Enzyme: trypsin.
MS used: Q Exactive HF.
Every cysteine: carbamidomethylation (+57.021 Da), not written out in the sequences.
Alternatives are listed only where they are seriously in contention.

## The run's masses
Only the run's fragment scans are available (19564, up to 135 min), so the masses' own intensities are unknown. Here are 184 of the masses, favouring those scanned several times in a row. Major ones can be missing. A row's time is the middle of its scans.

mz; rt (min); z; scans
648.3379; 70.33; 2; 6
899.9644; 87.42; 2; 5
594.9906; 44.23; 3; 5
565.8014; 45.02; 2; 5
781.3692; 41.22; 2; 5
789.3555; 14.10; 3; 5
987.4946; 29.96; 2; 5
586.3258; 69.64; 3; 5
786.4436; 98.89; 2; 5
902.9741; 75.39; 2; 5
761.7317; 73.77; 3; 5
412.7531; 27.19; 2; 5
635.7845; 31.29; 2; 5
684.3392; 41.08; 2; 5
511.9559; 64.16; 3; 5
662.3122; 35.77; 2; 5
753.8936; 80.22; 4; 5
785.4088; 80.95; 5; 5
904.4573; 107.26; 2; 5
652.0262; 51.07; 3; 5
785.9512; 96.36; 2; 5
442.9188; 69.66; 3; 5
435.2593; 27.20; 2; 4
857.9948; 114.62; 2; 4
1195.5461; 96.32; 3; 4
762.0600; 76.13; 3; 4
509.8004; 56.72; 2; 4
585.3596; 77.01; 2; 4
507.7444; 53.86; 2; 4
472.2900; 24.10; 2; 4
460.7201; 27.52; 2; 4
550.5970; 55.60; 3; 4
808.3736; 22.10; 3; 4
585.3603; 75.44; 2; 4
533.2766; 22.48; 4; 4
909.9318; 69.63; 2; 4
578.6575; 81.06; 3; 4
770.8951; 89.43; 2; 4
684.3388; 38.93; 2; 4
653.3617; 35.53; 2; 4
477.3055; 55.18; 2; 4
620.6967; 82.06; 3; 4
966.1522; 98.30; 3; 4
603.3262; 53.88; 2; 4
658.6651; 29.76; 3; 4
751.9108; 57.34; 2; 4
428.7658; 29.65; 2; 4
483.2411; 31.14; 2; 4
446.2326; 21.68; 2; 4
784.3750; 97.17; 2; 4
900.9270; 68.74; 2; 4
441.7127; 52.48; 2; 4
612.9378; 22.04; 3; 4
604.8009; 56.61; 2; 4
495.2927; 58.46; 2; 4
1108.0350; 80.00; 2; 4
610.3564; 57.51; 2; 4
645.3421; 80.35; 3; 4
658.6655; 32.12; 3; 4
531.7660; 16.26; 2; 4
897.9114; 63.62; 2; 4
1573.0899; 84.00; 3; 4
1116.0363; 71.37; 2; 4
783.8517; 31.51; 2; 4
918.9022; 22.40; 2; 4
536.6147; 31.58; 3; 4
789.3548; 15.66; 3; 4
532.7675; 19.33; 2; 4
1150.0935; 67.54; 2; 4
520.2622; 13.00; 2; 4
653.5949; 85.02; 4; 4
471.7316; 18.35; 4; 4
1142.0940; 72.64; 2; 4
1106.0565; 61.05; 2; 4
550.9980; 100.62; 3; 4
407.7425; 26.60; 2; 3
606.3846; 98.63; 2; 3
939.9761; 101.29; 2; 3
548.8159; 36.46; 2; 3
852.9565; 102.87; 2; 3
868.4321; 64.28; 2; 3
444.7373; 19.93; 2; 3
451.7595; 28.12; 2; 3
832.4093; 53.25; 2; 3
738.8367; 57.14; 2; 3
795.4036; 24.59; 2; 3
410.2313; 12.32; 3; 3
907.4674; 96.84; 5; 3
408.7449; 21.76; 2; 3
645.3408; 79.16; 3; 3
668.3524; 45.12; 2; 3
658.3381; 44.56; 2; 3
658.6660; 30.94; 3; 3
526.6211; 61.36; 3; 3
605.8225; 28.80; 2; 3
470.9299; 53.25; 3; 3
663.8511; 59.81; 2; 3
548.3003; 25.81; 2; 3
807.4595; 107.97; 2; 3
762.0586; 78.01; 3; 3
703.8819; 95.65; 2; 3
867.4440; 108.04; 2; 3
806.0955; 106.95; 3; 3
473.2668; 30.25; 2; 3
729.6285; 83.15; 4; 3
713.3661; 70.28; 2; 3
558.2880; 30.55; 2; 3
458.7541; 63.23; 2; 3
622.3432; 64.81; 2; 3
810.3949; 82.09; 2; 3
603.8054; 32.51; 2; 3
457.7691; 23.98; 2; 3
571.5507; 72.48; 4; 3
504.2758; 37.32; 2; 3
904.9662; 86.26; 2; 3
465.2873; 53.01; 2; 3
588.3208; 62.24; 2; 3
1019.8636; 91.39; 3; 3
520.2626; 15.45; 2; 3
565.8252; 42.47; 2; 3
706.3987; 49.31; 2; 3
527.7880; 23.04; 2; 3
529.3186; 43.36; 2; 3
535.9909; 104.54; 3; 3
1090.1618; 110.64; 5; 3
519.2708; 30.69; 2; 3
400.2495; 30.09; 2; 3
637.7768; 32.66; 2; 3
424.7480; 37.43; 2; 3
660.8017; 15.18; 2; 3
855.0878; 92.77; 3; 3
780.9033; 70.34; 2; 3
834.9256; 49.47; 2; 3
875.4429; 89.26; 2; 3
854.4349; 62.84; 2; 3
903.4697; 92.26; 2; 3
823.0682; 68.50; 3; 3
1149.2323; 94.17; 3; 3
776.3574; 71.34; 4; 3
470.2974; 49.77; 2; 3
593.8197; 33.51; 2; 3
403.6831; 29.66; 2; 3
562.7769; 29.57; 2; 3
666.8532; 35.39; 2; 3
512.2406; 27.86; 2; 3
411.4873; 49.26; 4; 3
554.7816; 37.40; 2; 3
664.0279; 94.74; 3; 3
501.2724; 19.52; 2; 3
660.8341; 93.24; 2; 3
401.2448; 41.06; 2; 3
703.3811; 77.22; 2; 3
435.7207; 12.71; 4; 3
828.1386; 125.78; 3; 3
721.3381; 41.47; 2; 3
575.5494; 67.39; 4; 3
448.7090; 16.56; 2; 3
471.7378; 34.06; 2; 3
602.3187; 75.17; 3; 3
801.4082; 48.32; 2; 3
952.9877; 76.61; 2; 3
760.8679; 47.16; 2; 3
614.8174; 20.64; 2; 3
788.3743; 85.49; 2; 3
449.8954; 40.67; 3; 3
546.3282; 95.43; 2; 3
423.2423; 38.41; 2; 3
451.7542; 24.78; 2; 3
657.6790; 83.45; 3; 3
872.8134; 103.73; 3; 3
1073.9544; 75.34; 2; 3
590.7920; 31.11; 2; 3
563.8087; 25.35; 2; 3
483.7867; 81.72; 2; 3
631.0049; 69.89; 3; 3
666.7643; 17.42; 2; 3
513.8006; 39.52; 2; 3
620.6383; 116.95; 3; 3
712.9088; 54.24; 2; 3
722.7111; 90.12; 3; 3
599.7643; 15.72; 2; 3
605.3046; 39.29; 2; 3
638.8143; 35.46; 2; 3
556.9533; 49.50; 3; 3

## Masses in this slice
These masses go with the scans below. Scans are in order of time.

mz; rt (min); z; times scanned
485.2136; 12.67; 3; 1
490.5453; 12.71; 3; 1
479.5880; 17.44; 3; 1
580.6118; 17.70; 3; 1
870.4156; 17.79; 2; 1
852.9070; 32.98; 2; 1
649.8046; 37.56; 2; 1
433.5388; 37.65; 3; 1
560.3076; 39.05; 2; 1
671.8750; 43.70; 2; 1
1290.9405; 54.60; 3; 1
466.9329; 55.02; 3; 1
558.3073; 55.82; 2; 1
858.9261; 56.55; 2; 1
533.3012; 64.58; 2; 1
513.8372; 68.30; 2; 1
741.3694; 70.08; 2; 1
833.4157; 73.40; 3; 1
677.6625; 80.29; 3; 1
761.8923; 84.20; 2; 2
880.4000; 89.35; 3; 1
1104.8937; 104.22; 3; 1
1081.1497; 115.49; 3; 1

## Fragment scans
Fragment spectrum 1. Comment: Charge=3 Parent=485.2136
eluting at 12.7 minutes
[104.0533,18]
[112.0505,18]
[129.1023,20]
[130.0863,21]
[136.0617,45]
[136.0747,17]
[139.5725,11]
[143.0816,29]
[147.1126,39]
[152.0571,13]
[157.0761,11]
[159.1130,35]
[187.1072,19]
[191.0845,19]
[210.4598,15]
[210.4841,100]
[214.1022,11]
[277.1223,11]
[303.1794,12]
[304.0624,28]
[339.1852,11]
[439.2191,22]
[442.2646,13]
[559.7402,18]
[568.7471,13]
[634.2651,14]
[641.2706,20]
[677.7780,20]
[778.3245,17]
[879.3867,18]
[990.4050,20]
Assignments: 104.05: imm. M, 129.10: y1-H2O, 130.09: y1-NH3, 136.07: imm. Y, 147.11: y1, 159.11: a2, 187.11: b2, 439.22: y3, 559.74: y9-H2O^2, 568.75: y9^2, 634.27: y10^2, 641.27: y5, 677.78: y11^2, 778.32: y6, 879.39: y7, 990.41: y8-NH3
Sequence: VSMEQTHSDYEK - 99%

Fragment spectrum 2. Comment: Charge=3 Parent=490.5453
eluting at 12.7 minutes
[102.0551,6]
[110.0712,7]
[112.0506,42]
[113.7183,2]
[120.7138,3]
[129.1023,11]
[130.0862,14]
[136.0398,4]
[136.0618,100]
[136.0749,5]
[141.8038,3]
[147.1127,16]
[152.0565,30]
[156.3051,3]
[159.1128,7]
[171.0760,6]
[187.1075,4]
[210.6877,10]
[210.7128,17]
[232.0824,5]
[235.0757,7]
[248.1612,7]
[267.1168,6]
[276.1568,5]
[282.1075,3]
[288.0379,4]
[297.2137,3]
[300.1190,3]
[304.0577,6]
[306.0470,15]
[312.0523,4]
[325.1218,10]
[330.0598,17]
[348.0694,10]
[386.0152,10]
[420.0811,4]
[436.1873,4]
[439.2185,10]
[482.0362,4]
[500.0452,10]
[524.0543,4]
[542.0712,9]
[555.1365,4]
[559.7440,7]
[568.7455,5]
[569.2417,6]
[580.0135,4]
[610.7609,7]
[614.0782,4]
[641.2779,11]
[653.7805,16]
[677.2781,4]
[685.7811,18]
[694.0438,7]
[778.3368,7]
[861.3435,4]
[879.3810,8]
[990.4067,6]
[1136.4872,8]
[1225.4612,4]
Relative to scan 1, this peptide measures about 16.00 Da heavier. The peaks in common include scan 1's b2, y1, y3, y5, y6, y7 and y9^2. Shifted by that mass, divided by the ion's charge: that scan's y11^2 to 685.78.
Assignments: 102.06: imm. E, 110.07: imm. H, 129.10: y1-H2O, 130.09: y1-NH3, 136.07: imm. Y, 147.11: y1, 159.11: a2, 187.11: b2, 276.16: y2, 439.22: y3, 559.74: y9-H2O^2, 568.75: y9^2, 569.24: y9^2 iso1, 641.28: y5, 653.78: y11-CH4SO^2, 685.78: y11^2, 778.34: y6, 879.38: y7, 1136.49: y9
Sequence: VSM[Oxidation]EQTHSDYEK - 99%

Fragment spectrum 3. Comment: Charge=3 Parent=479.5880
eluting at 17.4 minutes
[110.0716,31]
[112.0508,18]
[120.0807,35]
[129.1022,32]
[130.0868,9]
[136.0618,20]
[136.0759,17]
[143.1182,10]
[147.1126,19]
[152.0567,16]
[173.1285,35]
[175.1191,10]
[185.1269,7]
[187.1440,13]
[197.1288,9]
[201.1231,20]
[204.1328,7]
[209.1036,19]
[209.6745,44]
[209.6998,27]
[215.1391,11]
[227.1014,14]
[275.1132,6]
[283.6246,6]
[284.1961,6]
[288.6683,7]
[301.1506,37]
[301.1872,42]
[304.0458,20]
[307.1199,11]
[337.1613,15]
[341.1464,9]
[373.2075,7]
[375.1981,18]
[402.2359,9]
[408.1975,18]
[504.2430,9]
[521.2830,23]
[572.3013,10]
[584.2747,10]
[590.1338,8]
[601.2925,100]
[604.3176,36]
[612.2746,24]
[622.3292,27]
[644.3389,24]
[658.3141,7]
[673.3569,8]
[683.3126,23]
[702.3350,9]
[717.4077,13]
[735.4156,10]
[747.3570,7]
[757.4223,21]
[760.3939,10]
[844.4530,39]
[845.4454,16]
Assignments: 110.07: imm. H, 129.10: y1-H2O, 130.09: y1-NH3, 147.11: y1, 209.10: b2, 301.15: y5^2, 337.16: b3, 341.15: int. PEN, 375.20: y3, 408.20: b4, 504.24: y4, 521.28: b5, 601.29: y5, 604.32: b6-H2O, 622.33: b6, 702.34: y6, 717.41: b7-H2O, 735.42: b7
Sequence: AHQAITLTPENNK - 99%

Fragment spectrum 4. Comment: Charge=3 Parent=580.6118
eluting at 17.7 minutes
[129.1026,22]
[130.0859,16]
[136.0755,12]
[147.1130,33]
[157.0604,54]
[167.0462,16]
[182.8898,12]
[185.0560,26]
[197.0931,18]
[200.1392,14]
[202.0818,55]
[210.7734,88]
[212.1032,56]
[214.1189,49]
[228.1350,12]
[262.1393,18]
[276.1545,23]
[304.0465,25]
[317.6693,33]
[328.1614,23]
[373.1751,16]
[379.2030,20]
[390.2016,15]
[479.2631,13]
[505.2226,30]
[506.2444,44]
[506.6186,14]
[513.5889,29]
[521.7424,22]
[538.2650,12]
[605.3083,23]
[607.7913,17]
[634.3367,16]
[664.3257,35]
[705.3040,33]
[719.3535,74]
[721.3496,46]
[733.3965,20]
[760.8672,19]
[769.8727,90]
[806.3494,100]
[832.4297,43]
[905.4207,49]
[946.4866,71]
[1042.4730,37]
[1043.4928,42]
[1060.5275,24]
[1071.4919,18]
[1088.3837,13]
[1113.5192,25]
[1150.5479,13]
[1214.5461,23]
Assignments: 129.10: y1-H2O, 130.09: y1-NH3, 147.11: y1, 185.06: b2-NH3, 200.14: int. NL-CO, 202.08: b2, 212.10: int. NP, 228.14: int. NL, 262.14: y2, 373.18: y3-NH3, 390.20: y3, 505.22: y4, 513.59: y14^3, 521.74: y9^2, 607.79: y11^2, 664.33: y12^2, 705.30: y6, 721.35: y13^2, 760.87: y14-H2O^2, 769.87: y14^2, 806.35: y7, 905.42: y8, 1042.47: y9, 1113.52: y10, 1214.55: y11
Sequence: SNPNLTAHVTAEDQDK - 99%

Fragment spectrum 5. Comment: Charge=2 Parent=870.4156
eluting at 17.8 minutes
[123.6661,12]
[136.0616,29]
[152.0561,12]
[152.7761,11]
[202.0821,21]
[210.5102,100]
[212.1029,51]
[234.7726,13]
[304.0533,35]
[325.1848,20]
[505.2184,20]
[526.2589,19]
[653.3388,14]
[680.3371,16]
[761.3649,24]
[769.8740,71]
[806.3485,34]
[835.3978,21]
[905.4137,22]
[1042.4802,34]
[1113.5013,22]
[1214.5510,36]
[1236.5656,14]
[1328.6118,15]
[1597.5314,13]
The same neutral mass as scan 4, in a different charge state and at about the same time. Shared peaks include that scan's b2, y4, y7, y8, y9, y10, y11 and y14^2.
Assignments: 202.08: b2, 212.10: int. NP, 325.18: int. PNL, 505.22: y4, 526.26: b5, 680.34: b7-H2O, 761.36: y14-NH3^2, 769.87: y14^2, 806.35: y7, 835.40: b8, 905.41: y8, 1042.48: y9, 1113.50: y10, 1214.55: y11
Sequence: SNPNLTAHVTAEDQDK - 90%

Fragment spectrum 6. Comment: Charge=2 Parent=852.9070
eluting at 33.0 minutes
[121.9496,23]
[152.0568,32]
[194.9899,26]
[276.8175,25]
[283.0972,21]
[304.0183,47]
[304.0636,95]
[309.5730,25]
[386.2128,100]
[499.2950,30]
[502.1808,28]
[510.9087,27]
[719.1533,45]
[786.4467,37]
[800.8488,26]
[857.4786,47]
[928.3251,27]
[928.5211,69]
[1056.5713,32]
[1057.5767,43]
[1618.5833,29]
Assignments: 386.21: y3, 499.30: y4, 502.18: b5-H2O, 786.45: y7, 857.48: y8, 928.52: y9, 1056.57: y11
Sequence: TDSTDEGAAATSVIPNR - 90%

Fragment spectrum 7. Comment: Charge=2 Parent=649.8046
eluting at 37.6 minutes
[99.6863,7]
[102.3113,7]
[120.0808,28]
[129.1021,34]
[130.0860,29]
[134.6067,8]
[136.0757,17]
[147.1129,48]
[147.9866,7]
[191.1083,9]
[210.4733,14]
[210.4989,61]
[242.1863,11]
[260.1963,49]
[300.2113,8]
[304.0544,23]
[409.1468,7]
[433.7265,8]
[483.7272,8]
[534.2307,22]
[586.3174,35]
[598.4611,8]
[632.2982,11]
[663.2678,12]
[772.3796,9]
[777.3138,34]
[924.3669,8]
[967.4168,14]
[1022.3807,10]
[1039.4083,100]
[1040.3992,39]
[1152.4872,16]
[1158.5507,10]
Assignments: 120.08: imm. F, 129.10: y1-H2O, 130.09: y1-NH3, 147.11: y1, 242.19: y2-H2O, 260.20: y2, 534.23: b4, 663.27: b5, 777.31: b6, 924.37: b7, 1022.38: b8-NH3, 1039.41: b8, 1152.49: b9
Sequence: RFDDENFDLK - 99%

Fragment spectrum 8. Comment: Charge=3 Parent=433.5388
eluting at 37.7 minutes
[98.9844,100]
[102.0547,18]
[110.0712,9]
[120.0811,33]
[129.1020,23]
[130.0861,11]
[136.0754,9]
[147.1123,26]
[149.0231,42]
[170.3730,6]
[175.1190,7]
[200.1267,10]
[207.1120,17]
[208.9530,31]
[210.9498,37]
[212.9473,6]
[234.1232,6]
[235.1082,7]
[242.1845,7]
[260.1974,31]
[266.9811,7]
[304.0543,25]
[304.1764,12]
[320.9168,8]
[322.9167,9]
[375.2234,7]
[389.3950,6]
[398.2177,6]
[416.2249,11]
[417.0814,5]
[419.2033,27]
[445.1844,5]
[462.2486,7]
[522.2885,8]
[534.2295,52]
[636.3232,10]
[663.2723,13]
The same neutral mass as scan 7, in a different charge state and at about the same time. Shared peaks include that scan's b4, b5, y1 and y2.
Assignments: 102.05: imm. E, 120.08: imm. F, 129.10: y1-H2O, 130.09: y1-NH3, 147.11: y1, 242.18: y2-H2O, 260.20: y2, 304.18: b2, 375.22: y3, 419.20: b3, 522.29: y4, 534.23: b4, 663.27: b5
Sequence: RFDDENFDLK - 99%

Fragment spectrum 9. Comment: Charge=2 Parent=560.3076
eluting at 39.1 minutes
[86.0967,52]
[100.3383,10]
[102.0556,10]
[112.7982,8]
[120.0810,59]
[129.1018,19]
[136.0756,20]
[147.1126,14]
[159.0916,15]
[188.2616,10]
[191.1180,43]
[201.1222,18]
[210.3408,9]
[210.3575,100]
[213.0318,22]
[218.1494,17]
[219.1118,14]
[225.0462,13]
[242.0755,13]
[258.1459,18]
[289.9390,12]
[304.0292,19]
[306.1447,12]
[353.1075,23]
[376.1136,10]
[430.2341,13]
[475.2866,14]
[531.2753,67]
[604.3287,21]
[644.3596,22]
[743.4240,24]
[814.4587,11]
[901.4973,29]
Assignments: 86.10: imm. L/I, 102.06: imm. E, 120.08: imm. F, 129.10: y1-H2O, 147.11: y1, 191.12: a2, 201.12: y2-NH3, 218.15: y2, 219.11: b2, 258.15: int. SAV, 306.14: b3, 531.28: y5, 644.36: y6, 743.42: y7, 814.46: y8, 901.50: y9
Sequence: AFSAVIPESAK - 99%

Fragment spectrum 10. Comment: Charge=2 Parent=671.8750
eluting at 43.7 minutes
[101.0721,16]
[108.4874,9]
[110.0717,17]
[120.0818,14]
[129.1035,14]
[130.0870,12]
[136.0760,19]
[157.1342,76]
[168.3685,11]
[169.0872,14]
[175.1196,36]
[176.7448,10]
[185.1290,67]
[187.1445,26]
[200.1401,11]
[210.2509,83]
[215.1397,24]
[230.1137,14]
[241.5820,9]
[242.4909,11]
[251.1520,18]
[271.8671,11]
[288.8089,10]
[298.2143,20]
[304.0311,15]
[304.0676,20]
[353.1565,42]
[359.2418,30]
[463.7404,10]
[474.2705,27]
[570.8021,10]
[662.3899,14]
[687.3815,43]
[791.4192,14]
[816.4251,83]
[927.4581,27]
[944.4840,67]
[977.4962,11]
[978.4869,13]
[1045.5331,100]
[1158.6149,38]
Assignments: 101.07: imm. Q, 157.13: a2, 175.12: y1, 185.13: b2, 187.14: int. LT-CO, 215.14: int. LT, 230.11: int. TQ, 298.21: b3, 359.24: y3, 463.74: y8-H2O^2, 474.27: y4, 570.80: y10-H2O^2, 687.38: y6, 816.43: y7, 927.46: y8-NH3, 944.48: y8, 1045.53: y9, 1158.61: y10
Sequence: AILTQENVDAIR - 90%

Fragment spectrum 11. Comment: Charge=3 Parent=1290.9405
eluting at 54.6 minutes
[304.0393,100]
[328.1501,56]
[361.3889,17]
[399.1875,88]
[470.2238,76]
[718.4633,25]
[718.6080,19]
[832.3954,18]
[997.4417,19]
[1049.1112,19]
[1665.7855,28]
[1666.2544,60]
Assignments: 328.15: b3, 399.19: b4, 470.22: b5, 1665.79: y34^2
Sequence: [Acetyl]-ADVAAAPAPNATSQAANSTEGDAAAGSARPDNSILVSM[Oxidation]DK - 60%

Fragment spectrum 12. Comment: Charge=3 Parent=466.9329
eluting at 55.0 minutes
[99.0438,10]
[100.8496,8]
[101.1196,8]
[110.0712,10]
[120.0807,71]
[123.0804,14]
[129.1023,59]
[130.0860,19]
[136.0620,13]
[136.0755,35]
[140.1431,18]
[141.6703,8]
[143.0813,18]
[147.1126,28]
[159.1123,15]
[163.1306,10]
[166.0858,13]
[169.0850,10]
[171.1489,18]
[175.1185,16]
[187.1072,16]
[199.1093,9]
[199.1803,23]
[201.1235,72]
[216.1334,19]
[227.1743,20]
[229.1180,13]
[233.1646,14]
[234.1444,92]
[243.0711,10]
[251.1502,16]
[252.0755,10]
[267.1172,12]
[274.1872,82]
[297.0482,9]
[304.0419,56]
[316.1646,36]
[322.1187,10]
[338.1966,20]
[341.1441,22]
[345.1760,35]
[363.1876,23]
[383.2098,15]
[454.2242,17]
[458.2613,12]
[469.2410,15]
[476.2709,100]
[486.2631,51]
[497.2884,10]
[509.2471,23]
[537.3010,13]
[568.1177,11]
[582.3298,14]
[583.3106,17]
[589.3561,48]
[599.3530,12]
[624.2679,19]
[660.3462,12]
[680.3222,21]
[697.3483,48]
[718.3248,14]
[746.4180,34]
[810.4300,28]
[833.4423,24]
Assignments: 129.10: y1-H2O, 130.09: y1-NH3, 147.11: y1, 201.12: a2, 216.13: y2-H2O, 229.12: b2, 234.14: y2, 341.14: int. PEN, 345.18: y3-H2O, 363.19: y3, 458.26: y4-H2O, 469.24: int. KPEN, 476.27: y4, 583.31: b5, 589.36: y5, 680.32: b6-NH3, 697.35: b6, 810.43: b7
Sequence: DLKPENLLLESK - 99%

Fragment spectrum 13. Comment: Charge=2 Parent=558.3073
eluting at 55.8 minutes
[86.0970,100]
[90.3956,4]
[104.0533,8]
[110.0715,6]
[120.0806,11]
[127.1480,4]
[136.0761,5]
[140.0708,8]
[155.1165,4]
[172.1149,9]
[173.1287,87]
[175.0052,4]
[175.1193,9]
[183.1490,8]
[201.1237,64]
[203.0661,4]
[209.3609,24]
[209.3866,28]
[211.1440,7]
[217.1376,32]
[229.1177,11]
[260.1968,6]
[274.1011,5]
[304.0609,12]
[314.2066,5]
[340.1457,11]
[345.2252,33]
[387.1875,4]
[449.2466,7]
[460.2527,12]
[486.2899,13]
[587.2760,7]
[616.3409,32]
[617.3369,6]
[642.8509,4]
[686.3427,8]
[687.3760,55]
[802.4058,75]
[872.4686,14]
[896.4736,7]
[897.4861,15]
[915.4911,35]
Assignments: 86.10: imm. L/I, 173.13: a2, 175.12: y1, 201.12: b2, 229.12: int. ID, 314.21: b3, 345.23: y3, 449.25: y9-H2O^2, 460.25: y4, 616.34: y6, 687.38: y7, 802.41: y8, 897.49: y9-H2O, 915.49: y9
Sequence: SLIDAGVDGLR - 99%

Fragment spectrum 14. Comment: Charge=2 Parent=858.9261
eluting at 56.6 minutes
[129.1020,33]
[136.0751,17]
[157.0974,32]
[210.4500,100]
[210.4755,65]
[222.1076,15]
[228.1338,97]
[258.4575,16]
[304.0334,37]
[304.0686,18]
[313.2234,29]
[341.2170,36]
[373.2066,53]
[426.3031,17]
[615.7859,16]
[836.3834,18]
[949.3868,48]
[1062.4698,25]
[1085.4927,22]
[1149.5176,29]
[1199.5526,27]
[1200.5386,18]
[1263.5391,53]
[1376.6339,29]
Assignments: 129.10: a2, 157.10: b2, 228.13: b3, 313.22: a4, 341.22: b4, 373.21: y3, 949.39: y8, 1062.47: y9, 1149.52: y10, 1199.55: b12-NH3, 1263.54: y11, 1376.63: y12
Sequence: GVALLNSLDEGM[Oxidation]QPEK - 99%

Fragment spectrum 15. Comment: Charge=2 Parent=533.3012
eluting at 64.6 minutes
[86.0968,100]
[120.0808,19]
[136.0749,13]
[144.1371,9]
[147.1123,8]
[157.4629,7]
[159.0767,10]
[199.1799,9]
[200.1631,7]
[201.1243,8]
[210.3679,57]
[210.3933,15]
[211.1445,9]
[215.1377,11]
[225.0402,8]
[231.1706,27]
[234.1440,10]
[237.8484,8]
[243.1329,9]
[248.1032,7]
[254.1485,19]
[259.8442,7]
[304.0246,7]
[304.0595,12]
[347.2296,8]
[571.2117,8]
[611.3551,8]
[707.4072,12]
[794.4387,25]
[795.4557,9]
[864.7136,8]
Assignments: -
Sequence: unknown

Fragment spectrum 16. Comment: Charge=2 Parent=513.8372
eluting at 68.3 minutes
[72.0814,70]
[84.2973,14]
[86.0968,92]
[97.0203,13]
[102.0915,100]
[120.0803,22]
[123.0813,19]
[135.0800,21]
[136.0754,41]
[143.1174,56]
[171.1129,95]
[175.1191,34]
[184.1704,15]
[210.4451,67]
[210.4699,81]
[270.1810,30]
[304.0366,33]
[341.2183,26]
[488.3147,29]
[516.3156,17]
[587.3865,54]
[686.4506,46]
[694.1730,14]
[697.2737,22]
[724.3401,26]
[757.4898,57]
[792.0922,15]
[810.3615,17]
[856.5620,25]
Assignments: 72.08: imm. V, 86.10: imm. L/I, 143.12: a2, 171.11: b2, 175.12: y1, 270.18: b3, 341.22: b4, 488.31: y4, 587.39: y5, 686.45: y6, 757.49: y7, 856.56: y8
Sequence: AVVAVVSLLR - 99%

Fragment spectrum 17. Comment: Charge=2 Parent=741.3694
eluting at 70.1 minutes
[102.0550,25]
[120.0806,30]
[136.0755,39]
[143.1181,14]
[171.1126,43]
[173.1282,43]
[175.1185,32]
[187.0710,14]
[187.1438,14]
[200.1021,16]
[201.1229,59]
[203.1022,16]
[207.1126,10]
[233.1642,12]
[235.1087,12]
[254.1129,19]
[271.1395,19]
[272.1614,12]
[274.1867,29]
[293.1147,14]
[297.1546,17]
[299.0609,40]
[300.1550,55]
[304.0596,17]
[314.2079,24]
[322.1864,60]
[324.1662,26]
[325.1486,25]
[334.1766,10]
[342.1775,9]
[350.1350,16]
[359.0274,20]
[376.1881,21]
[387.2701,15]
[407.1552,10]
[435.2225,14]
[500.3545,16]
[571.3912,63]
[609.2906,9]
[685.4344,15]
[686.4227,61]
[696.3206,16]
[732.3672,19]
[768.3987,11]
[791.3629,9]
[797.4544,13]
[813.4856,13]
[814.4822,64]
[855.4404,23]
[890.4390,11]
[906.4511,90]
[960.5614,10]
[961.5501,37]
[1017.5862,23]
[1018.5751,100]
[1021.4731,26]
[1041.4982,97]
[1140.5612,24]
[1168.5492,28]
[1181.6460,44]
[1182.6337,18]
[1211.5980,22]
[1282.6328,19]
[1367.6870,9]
Assignments: 102.06: imm. E, 120.08: imm. F, 175.12: y1, 200.10: b2, 254.11: b3-NH3, 271.14: b3, 272.16: int. SAL, 322.19: y2, 324.17: b4-H2O, 325.15: b4-NH3, 342.18: b4, 376.19: int. LFD, 609.29: b7-H2O, 696.32: b8-H2O, 732.37: precursor-H2O^2, 768.40: y6, 855.44: y7, 1041.50: y9, 1140.56: y10, 1211.60: y11, 1282.63: y12
Sequence: QAAAVGESALFDFR - 99%
Likely co-fragmented peptide: LGEYGFQNALIVR (2+, m/z 740.40): 171.11: b2, 274.19: y2, 300.16: b3, 387.27: y3, 500.35: y4, 571.39: y5, 685.43: y6, 960.56: y8, 1017.59: y9

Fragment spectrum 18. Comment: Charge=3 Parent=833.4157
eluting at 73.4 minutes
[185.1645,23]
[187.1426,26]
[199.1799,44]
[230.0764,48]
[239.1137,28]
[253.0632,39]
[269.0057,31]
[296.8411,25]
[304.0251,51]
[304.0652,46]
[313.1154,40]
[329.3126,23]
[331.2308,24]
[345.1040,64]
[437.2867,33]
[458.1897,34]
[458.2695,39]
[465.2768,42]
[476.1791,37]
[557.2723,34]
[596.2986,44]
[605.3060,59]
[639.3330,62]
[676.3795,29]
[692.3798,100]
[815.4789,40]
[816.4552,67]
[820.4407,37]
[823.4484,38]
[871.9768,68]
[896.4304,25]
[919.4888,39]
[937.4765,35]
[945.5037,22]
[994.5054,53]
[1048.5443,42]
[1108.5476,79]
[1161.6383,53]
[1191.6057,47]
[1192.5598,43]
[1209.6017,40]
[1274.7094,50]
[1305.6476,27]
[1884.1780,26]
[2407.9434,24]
Assignments: 313.12: b3-H2O, 458.27: y4, 476.18: b4-H2O, 692.38: y6, 820.44: y7, 823.45: y15^2, 871.98: y16^2, 919.49: y8, 945.50: y17^2, 994.51: y18-NH3^2, 1048.54: y9, 1161.64: y10, 1274.71: y11
Sequence: ESNYDFPGNSLILEVQPHPSVR - 90%

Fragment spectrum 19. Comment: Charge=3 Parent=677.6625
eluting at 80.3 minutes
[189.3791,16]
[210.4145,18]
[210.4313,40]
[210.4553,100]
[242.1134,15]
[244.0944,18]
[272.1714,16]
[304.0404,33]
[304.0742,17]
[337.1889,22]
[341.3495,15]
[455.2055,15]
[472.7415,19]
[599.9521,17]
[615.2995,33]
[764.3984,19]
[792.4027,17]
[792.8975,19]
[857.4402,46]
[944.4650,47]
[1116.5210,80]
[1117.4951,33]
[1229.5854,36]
Assignments: 242.11: int. GPS, 244.09: b3, 272.17: y2, 472.74: y8^2, 615.30: y11^2, 792.40: y15^2, 792.90: y15^2 iso1, 857.44: y7, 944.47: y8, 1116.52: y10, 1229.59: y11
Sequence: GADGFGPSLLGDSPGFHFPR - 90%

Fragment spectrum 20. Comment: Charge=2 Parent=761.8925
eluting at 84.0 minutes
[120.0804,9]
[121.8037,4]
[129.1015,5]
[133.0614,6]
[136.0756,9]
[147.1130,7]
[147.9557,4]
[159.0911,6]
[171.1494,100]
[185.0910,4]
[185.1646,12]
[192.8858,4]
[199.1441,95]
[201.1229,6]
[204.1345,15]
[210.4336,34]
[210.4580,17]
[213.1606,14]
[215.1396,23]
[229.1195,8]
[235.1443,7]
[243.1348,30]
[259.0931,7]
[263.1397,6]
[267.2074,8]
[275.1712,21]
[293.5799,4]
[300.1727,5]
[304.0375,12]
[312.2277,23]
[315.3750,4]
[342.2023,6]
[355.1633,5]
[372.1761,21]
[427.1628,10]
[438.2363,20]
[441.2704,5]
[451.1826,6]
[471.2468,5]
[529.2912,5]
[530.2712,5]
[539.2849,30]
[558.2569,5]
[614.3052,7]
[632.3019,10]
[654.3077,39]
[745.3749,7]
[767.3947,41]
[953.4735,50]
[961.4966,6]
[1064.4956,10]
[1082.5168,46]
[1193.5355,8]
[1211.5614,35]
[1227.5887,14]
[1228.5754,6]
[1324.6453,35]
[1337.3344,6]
Assignments: 129.10: y1-H2O, 136.08: imm. Y, 147.11: y1, 159.09: imm. W, 171.15: a2, 185.16: int. VL-CO, 199.14: b2, 201.12: int. LD-CO, 204.13: y2, 213.16: int. VL, 215.14: int. LE-CO, 229.12: int. LD, 243.13: int. LE, 259.09: int. EE, 275.17: y3, 300.17: int. WL, 312.23: b3, 342.20: int. VLE, 372.18: int. LEE, 438.24: y4, 441.27: b4, 451.18: int. DTYA, 471.25: int. VLEE, 539.28: y5, 558.26: int. LEEW, 654.31: y6, 767.39: y7, 953.47: y8, 1064.50: y9-H2O, 1082.52: y9, 1211.56: y10, 1324.65: y11
Sequence: VVLEEWLDTYAGK - 99%

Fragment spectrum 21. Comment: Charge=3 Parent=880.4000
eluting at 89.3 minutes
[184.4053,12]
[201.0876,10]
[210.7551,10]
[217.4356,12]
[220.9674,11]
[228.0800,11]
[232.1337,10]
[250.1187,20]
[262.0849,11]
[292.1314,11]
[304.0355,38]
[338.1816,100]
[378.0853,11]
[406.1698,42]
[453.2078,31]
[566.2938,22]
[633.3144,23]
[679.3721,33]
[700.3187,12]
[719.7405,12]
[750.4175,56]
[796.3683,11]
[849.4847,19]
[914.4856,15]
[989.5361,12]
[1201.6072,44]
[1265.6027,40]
Assignments: 250.12: a2, 262.08: int. NM[Oxidation], 292.13: int. YQ, 338.18: y2, 406.17: b3, 453.21: y3, 566.29: y4, 633.31: y11^2, 679.37: y5, 700.32: b5, 750.42: y6, 796.37: b6-NH3, 849.48: y7, 989.54: y9-CH4SO, 1265.60: y11
Sequence: NYQFFIGENM[Oxidation]NPDGM[Oxidation]VALLDYR - 90%

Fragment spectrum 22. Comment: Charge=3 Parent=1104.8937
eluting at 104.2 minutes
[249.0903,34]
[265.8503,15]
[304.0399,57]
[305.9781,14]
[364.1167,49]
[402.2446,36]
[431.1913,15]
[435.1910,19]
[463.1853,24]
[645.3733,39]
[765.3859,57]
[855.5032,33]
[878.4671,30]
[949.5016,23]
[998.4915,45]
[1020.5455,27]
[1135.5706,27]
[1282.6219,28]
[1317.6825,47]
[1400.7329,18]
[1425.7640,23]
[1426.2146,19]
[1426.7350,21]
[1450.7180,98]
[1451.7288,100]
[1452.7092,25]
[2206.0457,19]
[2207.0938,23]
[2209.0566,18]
Assignments: 249.09: b2, 364.12: b3, 402.24: y4, 431.19: int. PAFD, 435.19: a4, 463.19: b4, 645.37: int. PPTIHV, 765.39: y7, 878.47: y8, 949.50: y9, 998.49: y19^2, 1020.55: y10, 1135.57: y11, 1282.62: y12, 1317.68: b12, 1450.72: y14, 1451.73: y14 iso1
Sequence: TM[Oxidation]DVPPTIHVPLPPTSYPAFDAAIFTDIGGR - 90%

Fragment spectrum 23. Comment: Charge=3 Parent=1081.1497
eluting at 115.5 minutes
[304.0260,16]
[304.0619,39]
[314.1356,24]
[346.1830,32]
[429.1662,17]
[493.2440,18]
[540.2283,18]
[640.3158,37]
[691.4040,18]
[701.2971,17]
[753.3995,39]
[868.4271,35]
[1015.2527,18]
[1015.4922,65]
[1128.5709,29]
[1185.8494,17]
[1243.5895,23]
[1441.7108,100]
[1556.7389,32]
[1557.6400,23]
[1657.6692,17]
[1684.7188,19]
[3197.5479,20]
Assignments: 314.14: int. DPT, 346.18: y4, 493.24: y5, 640.32: y6, 701.30: b6, 753.40: y7, 868.43: y8, 1015.49: y9, 1128.57: y10, 1243.59: y11, 1441.71: y13, 1556.74: y14, 1557.64: b15
Sequence: IYDDHGEEGLENGGAGADPTDIFDLFFGGGR - 90%

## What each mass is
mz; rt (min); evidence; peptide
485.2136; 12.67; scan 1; VSMEQTHSDYEK
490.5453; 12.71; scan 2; VSM[Oxidation]EQTHSDYEK
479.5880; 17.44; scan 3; AHQAITLTPENNK
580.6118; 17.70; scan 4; SNPNLTAHVTAEDQDK
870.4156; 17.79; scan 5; SNPNLTAHVTAEDQDK
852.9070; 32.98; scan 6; TDSTDEGAAATSVIPNR
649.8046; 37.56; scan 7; RFDDENFDLK
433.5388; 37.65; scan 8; RFDDENFDLK
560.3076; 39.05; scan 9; AFSAVIPESAK
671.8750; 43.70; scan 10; AILTQENVDAIR
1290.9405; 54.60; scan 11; [Acetyl]-ADVAAAPAPNATSQAANSTEGDAAAGSARPDNSILVSM[Oxidation]DK (uncertain)
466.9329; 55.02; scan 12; DLKPENLLLESK
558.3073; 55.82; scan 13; SLIDAGVDGLR
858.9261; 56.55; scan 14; GVALLNSLDEGM[Oxidation]QPEK
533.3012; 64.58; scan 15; unknown
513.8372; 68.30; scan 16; AVVAVVSLLR
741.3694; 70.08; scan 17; QAAAVGESALFDFR
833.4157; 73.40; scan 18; ESNYDFPGNSLILEVQPHPSVR
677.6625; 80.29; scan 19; GADGFGPSLLGDSPGFHFPR
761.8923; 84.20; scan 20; VVLEEWLDTYAGK
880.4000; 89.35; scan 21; NYQFFIGENM[Oxidation]NPDGM[Oxidation]VALLDYR
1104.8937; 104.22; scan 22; TM[Oxidation]DVPPTIHVPLPPTSYPAFDAAIFTDIGGR
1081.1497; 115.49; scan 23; IYDDHGEEGLENGGAGADPTDIFDLFFGGGR